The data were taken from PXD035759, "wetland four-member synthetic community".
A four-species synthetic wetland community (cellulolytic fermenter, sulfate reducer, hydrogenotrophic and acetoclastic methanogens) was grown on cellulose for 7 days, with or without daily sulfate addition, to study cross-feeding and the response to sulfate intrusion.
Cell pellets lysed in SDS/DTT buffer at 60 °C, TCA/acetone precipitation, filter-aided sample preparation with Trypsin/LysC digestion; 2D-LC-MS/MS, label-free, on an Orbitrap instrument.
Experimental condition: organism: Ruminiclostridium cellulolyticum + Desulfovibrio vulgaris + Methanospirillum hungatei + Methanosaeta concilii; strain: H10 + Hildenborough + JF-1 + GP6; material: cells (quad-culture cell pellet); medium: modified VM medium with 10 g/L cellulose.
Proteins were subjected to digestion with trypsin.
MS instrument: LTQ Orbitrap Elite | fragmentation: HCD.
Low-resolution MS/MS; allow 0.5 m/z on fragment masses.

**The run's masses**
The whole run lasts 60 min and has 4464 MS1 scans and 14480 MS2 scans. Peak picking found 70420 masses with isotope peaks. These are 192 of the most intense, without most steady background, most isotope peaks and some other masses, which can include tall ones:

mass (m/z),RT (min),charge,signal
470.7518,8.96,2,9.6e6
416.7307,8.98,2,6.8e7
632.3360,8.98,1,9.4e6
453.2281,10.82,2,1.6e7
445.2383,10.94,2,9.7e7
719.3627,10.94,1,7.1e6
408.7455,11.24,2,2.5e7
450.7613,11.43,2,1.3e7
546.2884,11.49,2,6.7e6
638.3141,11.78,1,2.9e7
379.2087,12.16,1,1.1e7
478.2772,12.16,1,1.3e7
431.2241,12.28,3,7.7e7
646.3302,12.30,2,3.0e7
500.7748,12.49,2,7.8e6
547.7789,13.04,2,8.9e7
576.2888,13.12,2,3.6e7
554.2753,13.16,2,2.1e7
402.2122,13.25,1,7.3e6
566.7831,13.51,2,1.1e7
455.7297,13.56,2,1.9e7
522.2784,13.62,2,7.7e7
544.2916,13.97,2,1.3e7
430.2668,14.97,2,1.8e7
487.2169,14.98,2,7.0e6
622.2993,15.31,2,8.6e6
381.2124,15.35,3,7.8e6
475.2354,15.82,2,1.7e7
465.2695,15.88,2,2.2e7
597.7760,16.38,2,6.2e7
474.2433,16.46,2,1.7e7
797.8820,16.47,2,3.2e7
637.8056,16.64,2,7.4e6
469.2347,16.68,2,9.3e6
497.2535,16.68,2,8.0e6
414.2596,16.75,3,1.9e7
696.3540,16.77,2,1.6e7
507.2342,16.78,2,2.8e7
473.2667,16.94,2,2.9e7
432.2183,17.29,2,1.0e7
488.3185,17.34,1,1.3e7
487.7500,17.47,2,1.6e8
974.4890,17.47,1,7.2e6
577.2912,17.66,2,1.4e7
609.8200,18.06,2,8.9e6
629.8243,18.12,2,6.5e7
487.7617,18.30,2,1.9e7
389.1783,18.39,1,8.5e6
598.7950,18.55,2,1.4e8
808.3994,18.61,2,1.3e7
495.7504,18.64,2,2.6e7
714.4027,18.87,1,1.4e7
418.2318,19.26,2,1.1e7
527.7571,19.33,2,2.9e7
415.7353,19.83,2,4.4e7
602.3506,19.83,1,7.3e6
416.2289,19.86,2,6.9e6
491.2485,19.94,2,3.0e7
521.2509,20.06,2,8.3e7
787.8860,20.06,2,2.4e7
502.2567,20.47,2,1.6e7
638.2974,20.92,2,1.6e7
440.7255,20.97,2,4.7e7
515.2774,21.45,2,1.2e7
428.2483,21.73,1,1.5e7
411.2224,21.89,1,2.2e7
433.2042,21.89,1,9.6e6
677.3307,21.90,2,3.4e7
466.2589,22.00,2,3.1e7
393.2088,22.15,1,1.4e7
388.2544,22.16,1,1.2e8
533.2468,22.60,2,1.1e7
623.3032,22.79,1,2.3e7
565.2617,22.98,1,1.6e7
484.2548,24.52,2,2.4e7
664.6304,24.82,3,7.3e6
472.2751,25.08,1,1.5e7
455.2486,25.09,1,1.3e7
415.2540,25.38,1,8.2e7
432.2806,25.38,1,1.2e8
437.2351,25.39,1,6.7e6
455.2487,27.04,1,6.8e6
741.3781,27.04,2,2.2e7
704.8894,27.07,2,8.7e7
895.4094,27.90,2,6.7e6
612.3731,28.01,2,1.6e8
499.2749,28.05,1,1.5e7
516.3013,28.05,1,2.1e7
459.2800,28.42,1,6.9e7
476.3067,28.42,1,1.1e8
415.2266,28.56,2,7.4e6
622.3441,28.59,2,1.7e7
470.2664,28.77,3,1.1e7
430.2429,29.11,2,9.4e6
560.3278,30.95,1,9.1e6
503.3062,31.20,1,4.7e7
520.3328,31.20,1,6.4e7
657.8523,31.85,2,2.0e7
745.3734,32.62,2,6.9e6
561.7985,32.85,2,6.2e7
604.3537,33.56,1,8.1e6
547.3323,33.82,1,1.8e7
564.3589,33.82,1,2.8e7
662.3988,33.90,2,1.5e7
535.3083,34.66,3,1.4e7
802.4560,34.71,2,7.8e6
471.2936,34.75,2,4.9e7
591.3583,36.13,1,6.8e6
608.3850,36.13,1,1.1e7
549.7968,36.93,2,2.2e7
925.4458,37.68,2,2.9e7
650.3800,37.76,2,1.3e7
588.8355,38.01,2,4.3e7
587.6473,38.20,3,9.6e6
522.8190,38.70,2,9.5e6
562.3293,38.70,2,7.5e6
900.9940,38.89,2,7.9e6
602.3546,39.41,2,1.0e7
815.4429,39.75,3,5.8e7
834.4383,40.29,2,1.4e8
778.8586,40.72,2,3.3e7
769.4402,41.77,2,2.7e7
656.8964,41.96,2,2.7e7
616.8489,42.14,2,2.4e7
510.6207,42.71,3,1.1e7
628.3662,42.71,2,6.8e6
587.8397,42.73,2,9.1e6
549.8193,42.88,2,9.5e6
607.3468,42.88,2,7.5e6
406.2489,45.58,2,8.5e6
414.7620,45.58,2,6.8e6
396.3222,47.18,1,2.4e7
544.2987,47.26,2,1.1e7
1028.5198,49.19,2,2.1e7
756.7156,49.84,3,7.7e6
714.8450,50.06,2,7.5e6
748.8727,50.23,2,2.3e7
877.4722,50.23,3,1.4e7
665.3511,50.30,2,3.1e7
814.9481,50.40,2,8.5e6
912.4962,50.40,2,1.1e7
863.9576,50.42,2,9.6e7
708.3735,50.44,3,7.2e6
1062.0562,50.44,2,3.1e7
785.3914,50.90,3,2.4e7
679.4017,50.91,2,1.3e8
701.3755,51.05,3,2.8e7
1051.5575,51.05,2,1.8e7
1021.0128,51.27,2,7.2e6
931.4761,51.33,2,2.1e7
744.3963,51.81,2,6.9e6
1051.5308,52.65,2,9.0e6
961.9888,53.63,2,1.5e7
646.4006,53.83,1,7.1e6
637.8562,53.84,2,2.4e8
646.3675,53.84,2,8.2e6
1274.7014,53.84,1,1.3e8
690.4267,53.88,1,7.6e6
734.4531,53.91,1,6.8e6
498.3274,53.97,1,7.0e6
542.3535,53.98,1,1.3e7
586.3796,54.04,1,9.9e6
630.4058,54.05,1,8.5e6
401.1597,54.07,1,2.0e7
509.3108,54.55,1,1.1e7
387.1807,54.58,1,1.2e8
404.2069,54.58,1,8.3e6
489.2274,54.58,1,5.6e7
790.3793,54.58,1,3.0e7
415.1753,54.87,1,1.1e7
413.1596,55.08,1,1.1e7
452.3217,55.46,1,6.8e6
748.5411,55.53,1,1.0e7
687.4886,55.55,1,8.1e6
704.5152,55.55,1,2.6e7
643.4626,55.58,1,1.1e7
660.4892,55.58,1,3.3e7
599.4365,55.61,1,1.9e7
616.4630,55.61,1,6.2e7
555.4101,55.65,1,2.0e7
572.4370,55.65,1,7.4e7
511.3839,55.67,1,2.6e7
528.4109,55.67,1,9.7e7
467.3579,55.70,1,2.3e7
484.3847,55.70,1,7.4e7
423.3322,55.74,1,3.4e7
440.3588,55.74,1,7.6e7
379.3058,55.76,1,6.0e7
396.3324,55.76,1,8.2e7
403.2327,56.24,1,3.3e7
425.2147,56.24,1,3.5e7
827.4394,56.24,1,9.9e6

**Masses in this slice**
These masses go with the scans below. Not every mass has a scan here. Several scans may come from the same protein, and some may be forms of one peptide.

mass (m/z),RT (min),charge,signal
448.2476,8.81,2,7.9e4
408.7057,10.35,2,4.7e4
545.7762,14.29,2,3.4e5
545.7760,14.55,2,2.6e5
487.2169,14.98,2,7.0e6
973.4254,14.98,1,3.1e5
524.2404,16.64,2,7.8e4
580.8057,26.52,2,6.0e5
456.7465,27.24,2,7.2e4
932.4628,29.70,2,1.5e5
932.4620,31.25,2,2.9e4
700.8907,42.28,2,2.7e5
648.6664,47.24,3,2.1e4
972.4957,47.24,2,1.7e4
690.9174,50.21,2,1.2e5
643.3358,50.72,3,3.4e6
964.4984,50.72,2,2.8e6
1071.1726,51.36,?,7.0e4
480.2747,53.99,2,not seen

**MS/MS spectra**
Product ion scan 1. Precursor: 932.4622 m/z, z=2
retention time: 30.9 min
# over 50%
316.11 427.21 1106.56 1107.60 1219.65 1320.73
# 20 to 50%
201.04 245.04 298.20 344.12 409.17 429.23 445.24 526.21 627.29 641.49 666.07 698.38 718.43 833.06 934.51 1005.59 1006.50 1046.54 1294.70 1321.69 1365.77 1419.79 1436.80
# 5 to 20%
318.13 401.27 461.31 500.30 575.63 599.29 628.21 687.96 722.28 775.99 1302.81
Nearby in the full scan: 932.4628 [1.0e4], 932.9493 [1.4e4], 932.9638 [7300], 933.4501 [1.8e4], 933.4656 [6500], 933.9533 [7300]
Proposed sequence: EDVTVTLTATDEQSGVAK, probability 0.99
What each peak is: y(5) 461.31, y(7) 718.43, y(9) 934.51, y(10) 1005.59, y(11) 1106.56, y(12) 1219.65, y(13) 1320.73, y(14) 1419.79, b(2) 245.04, b(3) 344.12, b(4) 445.24, b(4)-H2O 427.21, b(5)-H2O 526.21, b(6)-H2O 627.29, a(3) 316.11, y(10) isotope 1006.50, y(11) isotope 1107.60, y(13) isotope 1321.69

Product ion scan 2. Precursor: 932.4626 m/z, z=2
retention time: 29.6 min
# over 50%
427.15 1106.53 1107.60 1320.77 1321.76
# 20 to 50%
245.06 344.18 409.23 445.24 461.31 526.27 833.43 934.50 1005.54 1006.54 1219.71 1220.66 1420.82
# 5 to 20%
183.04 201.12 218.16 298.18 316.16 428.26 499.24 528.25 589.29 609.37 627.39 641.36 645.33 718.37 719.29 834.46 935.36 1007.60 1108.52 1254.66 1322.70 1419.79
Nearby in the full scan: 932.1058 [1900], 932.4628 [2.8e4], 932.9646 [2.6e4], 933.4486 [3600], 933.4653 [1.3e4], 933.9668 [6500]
Same precursor as scan 1. Recurring here: scan 1's y(5), y(7), y(9), y(10), y(11), y(12), y(13) and y(14).
Proposed sequence: EDVTVTLTATDEQSGVAK, probability 0.99
What each peak is: y(2) 218.16, y(5) 461.31, y(6) 589.29, y(7) 718.37, y(8) 833.43, y(9) 934.50, y(10) 1005.54, y(11) 1106.53, y(12) 1219.71, y(13) 1320.77, y(14) 1419.79, b(2) 245.06, b(3) 344.18, b(4) 445.24, b(6) 645.33, y(2)-NH3 201.12, b(4)-H2O 427.15, b(5)-H2O 526.27, b(6)-H2O 627.39, a(3) 316.16, b(4)-H2O isotope 428.26, y(7) isotope 719.29, y(8) isotope 834.46, y(9) isotope 935.36, y(10) isotope 1006.54, y(11) isotope 1107.60, y(12) isotope 1220.66, y(13) isotope 1321.76, y(14) isotope 1420.82

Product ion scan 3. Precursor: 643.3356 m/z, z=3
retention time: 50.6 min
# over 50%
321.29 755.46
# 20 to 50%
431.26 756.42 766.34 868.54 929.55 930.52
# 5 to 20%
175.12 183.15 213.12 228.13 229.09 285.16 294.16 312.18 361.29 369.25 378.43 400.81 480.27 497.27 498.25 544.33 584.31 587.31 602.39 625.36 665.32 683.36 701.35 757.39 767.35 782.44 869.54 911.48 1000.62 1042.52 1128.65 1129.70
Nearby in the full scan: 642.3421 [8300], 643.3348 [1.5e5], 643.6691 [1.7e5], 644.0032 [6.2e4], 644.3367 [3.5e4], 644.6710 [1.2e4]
Proposed sequence: ETVGQSVVEMLNPIQQR, probability 0.99
What each peak is: y(1) 175.12, y(3) 431.26, y(4) 544.33, y(5)++ 321.29, y(6) 755.46, y(6)++ 378.43, y(7) 868.54, y(9) 1128.65, b(6) 602.39, b(7) 701.35, b(8)++ 400.81, b(9) 929.55, b(11)++ 587.31, y(2)-H2O 285.16, b(2)-H2O 213.12, b(3)-H2O 312.18, b(4)-H2O 369.25, b(5)-H2O 497.27, b(6)-H2O 584.31, b(7)-H2O 683.36, b(8)-H2O 782.44, b(9)-H2O 911.48, b(10)-H2O 1042.52, y(6) isotope 756.42, y(7) isotope 869.54, b(9) isotope 930.52, y(9) isotope 1129.70

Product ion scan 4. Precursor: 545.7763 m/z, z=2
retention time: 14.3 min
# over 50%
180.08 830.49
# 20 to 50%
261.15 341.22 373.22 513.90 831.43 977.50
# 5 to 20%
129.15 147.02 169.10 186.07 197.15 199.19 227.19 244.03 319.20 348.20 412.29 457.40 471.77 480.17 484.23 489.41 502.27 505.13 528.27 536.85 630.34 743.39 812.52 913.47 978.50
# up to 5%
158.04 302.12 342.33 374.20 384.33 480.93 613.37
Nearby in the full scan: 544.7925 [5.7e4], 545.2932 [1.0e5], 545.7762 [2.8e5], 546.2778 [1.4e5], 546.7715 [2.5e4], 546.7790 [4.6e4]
Proposed sequence: IM(ox)SLQEPEK, probability 0.99
What each peak is: y(1) 147.02, y(3) 373.22, y(4) 502.27, y(5) 630.34, y(6) 743.39, y(7) 830.49, y(8) 977.50, y(8)++ 489.41, b(2) 261.15, b(3) 348.20, y(1)-H2O 129.15, y(4)-H2O 484.23, y(5)-NH3 613.37, y(7)-H2O 812.52, p-H2O++ 536.85, y(3) isotope 374.20, y(7) isotope 831.43, y(8) isotope 978.50

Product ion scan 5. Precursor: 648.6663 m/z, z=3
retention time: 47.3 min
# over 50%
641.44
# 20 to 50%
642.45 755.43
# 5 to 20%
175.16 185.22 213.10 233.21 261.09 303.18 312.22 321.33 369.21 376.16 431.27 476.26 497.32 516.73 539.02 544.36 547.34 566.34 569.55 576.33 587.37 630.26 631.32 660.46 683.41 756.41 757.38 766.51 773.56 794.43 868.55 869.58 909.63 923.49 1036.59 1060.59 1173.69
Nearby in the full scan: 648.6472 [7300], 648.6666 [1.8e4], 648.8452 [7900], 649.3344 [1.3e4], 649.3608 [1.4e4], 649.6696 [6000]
Compared with scan 3, this peptide measures about 15.99 Da heavier. Recurring here: that scan's y(1), y(3), y(4), y(5)++, y(6) and y(7).
Proposed sequence: ETVGQSVVEM(ox)LNPIQQR, probability 0.90
What each peak is: y(1) 175.16, y(2) 303.18, y(3) 431.27, y(4) 544.36, y(5) 641.44, y(5)++ 321.33, y(6) 755.43, y(7) 868.55, b(10)++ 539.02, b(2)-H2O 213.10, b(3)-H2O 312.22, b(4)-H2O 369.21, b(5)-H2O 497.32, b(7)-H2O 683.41, y(5) isotope 642.45, y(6) isotope 756.41

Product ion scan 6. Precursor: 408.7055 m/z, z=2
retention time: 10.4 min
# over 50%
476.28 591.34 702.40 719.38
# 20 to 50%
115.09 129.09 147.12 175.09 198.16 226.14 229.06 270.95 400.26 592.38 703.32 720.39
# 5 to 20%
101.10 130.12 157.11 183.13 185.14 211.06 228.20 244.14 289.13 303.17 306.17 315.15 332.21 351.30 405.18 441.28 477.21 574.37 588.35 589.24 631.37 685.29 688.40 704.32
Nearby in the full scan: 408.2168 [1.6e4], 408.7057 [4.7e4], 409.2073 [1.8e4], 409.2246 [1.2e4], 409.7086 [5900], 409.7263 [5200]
Proposed sequence: PQDAVMR, probability 0.99
What each peak is: y(1) 175.09, y(2) 306.17, y(3) 405.18, y(4) 476.28, y(5) 591.34, y(6) 719.38, b(2) 226.14, y(1)-H2O 157.11, y(2)-NH3 289.13, a(2) 198.16, y(4) isotope 477.21, y(5) isotope 592.38, y(6) isotope 720.39

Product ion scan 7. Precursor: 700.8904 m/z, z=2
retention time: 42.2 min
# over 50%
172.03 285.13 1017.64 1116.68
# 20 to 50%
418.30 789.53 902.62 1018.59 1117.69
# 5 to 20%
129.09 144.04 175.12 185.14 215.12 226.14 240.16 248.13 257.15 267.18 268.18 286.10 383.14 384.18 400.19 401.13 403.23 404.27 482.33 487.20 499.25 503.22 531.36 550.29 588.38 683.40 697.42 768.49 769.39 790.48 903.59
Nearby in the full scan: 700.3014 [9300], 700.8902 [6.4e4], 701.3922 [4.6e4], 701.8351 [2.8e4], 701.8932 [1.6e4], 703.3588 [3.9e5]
Proposed sequence: NGIVDLSNGIGLTK, probability 0.99
What each peak is: y(2) 248.13, y(4) 418.30, y(5) 531.36, y(6) 588.38, y(8) 789.53, y(9) 902.62, y(10) 1017.64, y(11) 1116.68, b(2) 172.03, b(3) 285.13, b(4) 384.18, b(5) 499.25, y(1)-H2O 129.09, y(4)-H2O 400.19, y(4)-NH3 401.13, b(3)-H2O 267.18, b(3)-NH3 268.18, b(5)-NH3 482.33, a(2) 144.04, a(3) 257.15, y(8) isotope 790.48, y(9) isotope 903.59, y(10) isotope 1018.59, y(11) isotope 1117.69

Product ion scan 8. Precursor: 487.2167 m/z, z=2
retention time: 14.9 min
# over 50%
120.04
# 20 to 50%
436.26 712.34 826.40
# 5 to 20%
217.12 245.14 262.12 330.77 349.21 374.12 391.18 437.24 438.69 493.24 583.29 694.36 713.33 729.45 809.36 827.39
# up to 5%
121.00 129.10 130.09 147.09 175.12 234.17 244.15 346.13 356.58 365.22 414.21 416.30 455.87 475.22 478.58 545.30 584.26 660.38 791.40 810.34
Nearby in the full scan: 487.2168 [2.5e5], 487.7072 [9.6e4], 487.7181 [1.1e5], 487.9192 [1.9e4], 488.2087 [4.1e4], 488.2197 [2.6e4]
Proposed sequence: FNEFSSDK, probability 0.99
What each peak is: y(1) 147.09, y(3) 349.21, y(4) 436.26, y(5) 583.29, y(7) 826.40, b(3) 391.18, b(7) 827.39, y(1)-H2O 129.10, b(3)-NH3 374.12, a(2) 234.17, b(2)-NH3 or y(2)-NH3 245.14, y(2) or b(2) 262.12, y(6) or b(6) 712.34, b(7)-H2O or y(7)-NH3 809.36, y(4) isotope 437.24, y(5) isotope 584.26

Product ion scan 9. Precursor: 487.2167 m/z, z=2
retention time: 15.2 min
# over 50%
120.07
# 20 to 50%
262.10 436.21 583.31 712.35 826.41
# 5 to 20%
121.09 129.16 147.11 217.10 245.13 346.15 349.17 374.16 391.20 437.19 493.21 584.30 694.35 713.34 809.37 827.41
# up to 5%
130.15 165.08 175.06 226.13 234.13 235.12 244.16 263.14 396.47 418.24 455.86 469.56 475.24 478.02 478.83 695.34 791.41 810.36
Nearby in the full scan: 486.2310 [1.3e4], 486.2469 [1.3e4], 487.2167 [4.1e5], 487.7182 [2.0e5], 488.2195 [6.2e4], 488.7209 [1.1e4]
The same precursor as scan 8 and at about the same time. Recurring here: that scan's b(3), y(1), y(3), y(4), y(5) and y(7).
Proposed sequence: FNEFSSDK, probability 0.99
What each peak is: y(1) 147.11, y(3) 349.17, y(4) 436.21, y(5) 583.31, y(6) 712.35, y(7) 826.41, b(3) 391.20, y(1)-H2O 129.16, y(4)-H2O 418.24, b(3)-NH3 374.16, a(2) 234.13, b(2)-NH3 or y(2)-NH3 245.13, b(2) or y(2) 262.10, b(6)-H2O or y(6)-H2O 694.35, b(7)-H2O or y(7)-NH3 809.37, y(4) isotope 437.19, y(5) isotope 584.30, y(6) isotope 713.34

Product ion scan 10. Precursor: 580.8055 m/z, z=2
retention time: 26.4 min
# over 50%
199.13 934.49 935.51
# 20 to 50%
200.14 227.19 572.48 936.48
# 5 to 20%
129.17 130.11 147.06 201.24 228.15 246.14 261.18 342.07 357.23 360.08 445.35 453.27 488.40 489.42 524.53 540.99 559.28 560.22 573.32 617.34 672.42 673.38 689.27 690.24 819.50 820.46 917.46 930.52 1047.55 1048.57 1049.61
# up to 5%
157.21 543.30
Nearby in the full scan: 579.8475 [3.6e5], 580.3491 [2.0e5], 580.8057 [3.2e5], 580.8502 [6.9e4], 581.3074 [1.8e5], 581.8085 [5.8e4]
Proposed sequence: IIDSDELEVK, probability 0.99
What each peak is: y(1) 147.06, y(2) 246.14, y(4) 488.40, y(5) 617.34, y(7) 819.50, y(8) 934.49, y(9) 1047.55, y(9)++ 524.53, b(2) 227.19, b(3) 342.07, b(6) 673.38, y(1)-H2O 129.17, y(1)-NH3 130.11, y(3)-H2O 357.23, y(8)-NH3 917.46, a(2) 199.13

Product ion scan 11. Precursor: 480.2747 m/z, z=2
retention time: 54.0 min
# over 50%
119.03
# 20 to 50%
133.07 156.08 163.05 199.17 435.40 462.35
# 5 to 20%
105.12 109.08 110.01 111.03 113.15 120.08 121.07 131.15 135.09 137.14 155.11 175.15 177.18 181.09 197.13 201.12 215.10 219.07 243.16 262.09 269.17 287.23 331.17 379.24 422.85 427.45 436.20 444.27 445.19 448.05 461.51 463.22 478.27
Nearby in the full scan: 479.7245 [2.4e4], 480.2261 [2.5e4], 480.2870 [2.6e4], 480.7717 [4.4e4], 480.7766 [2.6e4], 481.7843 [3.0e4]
Proposed sequence: unknown

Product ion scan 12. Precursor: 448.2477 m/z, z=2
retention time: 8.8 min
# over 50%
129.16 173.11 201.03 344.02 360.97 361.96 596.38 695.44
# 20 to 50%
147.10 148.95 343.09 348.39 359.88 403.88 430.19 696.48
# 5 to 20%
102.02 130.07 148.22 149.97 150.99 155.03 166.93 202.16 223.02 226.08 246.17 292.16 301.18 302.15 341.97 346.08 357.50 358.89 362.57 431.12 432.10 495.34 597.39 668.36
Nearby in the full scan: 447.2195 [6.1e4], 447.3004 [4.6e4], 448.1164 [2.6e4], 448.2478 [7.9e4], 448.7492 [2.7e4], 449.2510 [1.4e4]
Proposed sequence: AEVTYKGK, probability 0.98
What each peak is: y(1) 147.10, y(4) 495.34, y(5) 596.38, y(6) 695.44, y(6)++ 348.39, b(2) 201.03, y(1)-H2O 129.16, a(2) 173.11, y(5) isotope 597.39, y(6) isotope 696.48

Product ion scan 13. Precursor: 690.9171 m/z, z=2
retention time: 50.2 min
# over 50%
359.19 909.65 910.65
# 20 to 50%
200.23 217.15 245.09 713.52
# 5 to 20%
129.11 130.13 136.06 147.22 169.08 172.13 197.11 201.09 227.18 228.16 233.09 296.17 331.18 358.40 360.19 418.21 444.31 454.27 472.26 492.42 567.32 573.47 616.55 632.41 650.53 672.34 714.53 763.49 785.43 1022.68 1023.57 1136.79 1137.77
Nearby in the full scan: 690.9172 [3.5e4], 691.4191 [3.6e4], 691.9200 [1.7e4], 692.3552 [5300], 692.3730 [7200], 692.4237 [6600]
Proposed sequence: MLNLPVPVVSAIK, probability 0.98
What each peak is: y(1) 147.22, y(4) 418.21, y(7) 713.52, y(9) 909.65, y(10) 1022.68, y(11) 1136.79, b(2) 245.09, b(3) 359.19, b(4) 472.26, y(1)-H2O 129.11, b(2)-H2O 227.18, b(2)-NH3 228.16, b(4)-H2O 454.27, a(2) 217.15, a(4) 444.31, b(3) isotope 360.19, y(7) isotope 714.53, y(9) isotope 910.65, y(10) isotope 1023.57, y(11) isotope 1137.77

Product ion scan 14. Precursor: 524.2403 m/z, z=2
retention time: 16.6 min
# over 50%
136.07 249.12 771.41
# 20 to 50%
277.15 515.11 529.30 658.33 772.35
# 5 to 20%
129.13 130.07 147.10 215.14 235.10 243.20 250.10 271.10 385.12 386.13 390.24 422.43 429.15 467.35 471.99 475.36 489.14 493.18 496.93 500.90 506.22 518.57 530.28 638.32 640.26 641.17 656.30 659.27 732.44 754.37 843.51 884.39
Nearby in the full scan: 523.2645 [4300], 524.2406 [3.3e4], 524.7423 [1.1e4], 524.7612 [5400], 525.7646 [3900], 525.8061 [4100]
Proposed sequence: YILEGSNHD, probability 0.99
What each peak is: y(2) 271.10, y(3) 385.12, y(4) 471.99, y(5) 529.30, y(6) 658.33, y(7) 771.41, y(7)++ 386.13, y(8) 884.39, b(2) 277.15, b(3) 390.24, y(6)-H2O 640.26, y(7)-NH3 754.37, a(2) 249.12, p-H2O++ 515.11, y(5) isotope 530.28, y(6) isotope 659.27, y(7) isotope 772.35

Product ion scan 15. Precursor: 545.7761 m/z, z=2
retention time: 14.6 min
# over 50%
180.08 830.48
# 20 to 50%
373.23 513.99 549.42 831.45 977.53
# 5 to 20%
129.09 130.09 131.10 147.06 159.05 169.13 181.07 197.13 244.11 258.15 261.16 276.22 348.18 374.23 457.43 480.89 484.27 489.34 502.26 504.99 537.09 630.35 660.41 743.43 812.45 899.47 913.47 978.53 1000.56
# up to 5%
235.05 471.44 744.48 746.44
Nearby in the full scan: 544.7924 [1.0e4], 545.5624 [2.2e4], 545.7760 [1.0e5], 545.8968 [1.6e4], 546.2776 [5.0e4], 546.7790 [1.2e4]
Same precursor as scan 4 and at about the same time. The peaks in common include that scan's y(1), y(3), y(4), y(5), y(6), y(7), y(8) and y(8)++.
Proposed sequence: IM(ox)SLQEPEK, probability 0.99
What each peak is: y(1) 147.06, y(2) 276.22, y(3) 373.23, y(4) 502.26, y(5) 630.35, y(6) 743.43, y(7) 830.48, y(8) 977.53, y(8)++ 489.34, b(2) 261.16, b(3) 348.18, y(1)-H2O 129.09, y(2)-H2O 258.15, y(4)-H2O 484.27, y(7)-H2O 812.45, b(2)-NH3 244.11, p-H2O++ 537.09, y(3) isotope 374.23, y(6) isotope 744.48, y(7) isotope 831.45, y(8) isotope 978.53

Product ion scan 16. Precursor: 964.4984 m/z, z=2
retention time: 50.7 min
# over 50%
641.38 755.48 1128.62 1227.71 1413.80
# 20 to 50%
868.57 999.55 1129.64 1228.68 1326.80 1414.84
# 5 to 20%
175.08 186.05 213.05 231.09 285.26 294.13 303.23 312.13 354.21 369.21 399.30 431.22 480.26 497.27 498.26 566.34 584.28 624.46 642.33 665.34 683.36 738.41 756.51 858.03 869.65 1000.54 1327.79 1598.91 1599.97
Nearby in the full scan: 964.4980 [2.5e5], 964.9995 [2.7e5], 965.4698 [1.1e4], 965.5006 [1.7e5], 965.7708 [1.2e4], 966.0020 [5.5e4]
The same neutral mass as scan 3, in a different charge state and at about the same time. Recurring here: scan 3's y(1), y(3), y(6), y(7) and y(9).
Proposed sequence: ETVGQSVVEMLNPIQQR, probability 0.99
What each peak is: y(1) 175.08, y(2) 303.23, y(3) 431.22, y(5) 641.38, y(6) 755.48, y(7) 868.57, y(8) 999.55, y(9) 1128.62, y(10) 1227.71, y(11) 1326.80, y(12) 1413.80, y(14) 1598.91, b(2) 231.09, y(2)-H2O 285.26, y(5)-NH3 624.46, y(6)-NH3 738.41, b(2)-H2O 213.05, b(3)-H2O 312.13, b(4)-H2O 369.21, b(5)-H2O 497.27, b(6)-H2O 584.28, b(7)-H2O 683.36, y(5) isotope 642.33, y(6) isotope 756.51, y(7) isotope 869.65, y(8) isotope 1000.54, y(9) isotope 1129.64, y(10) isotope 1228.68, y(11) isotope 1327.79, y(12) isotope 1414.84, y(14) isotope 1599.97

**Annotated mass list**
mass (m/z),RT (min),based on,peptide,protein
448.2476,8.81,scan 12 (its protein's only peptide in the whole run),AEVTYKGK,dsvC (rests on one peptide)
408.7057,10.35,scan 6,PQDAVMR,trpS
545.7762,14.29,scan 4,IM(ox)SLQEPEK,trpS
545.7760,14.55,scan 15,IM(ox)SLQEPEK,trpS
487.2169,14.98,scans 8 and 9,FNEFSSDK,trpS
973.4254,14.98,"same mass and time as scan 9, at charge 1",FNEFSSDK,trpS
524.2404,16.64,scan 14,YILEGSNHD,ExsB family protein (B8I8Q7)
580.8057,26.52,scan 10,IIDSDELEVK,ExsB family protein (B8I8Q7)
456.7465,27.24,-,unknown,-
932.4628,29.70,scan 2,EDVTVTLTATDEQSGVAK,Fibronectin type III domain protein (B8I7A5)
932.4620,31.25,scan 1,EDVTVTLTATDEQSGVAK,Fibronectin type III domain protein (B8I7A5)
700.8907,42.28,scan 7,NGIVDLSNGIGLTK,N(4)-bis(aminopropyl)spermidine synthase C-terminal domain-containing protein (B8HZU6)
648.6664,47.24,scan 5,ETVGQSVVEM(ox)LNPIQQR,trpS
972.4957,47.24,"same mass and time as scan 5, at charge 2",ETVGQSVVEM(ox)LNPIQQR,trpS
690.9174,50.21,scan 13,MLNLPVPVVSAIK,N(4)-bis(aminopropyl)spermidine synthase C-terminal domain-containing protein (B8HZU6)
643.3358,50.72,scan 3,ETVGQSVVEMLNPIQQR,trpS
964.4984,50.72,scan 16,ETVGQSVVEMLNPIQQR,trpS
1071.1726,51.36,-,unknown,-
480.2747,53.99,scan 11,unknown,-

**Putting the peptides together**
- Scans 3, 4, 5, 6, 8, 9, 15 and 16: 4 peptides of Tryptophan--tRNA ligase (trpS, B8I1G7). These scans cover residues 190-198, 216-222 and 277-301 of its 336 residues.
- Scans 7 and 13: 2 peptides of N(4)-bis(aminopropyl)spermidine synthase C-terminal domain-containing protein (Ccel_1087, B8HZU6). These scans cover residues 45-57 and 63-76 of its 391 residues.
- Scans 10 and 14: 2 peptides of ExsB family protein (Ccel_0923, B8I8Q7). These scans cover residues 76-85 and 117-125 of its 269 residues.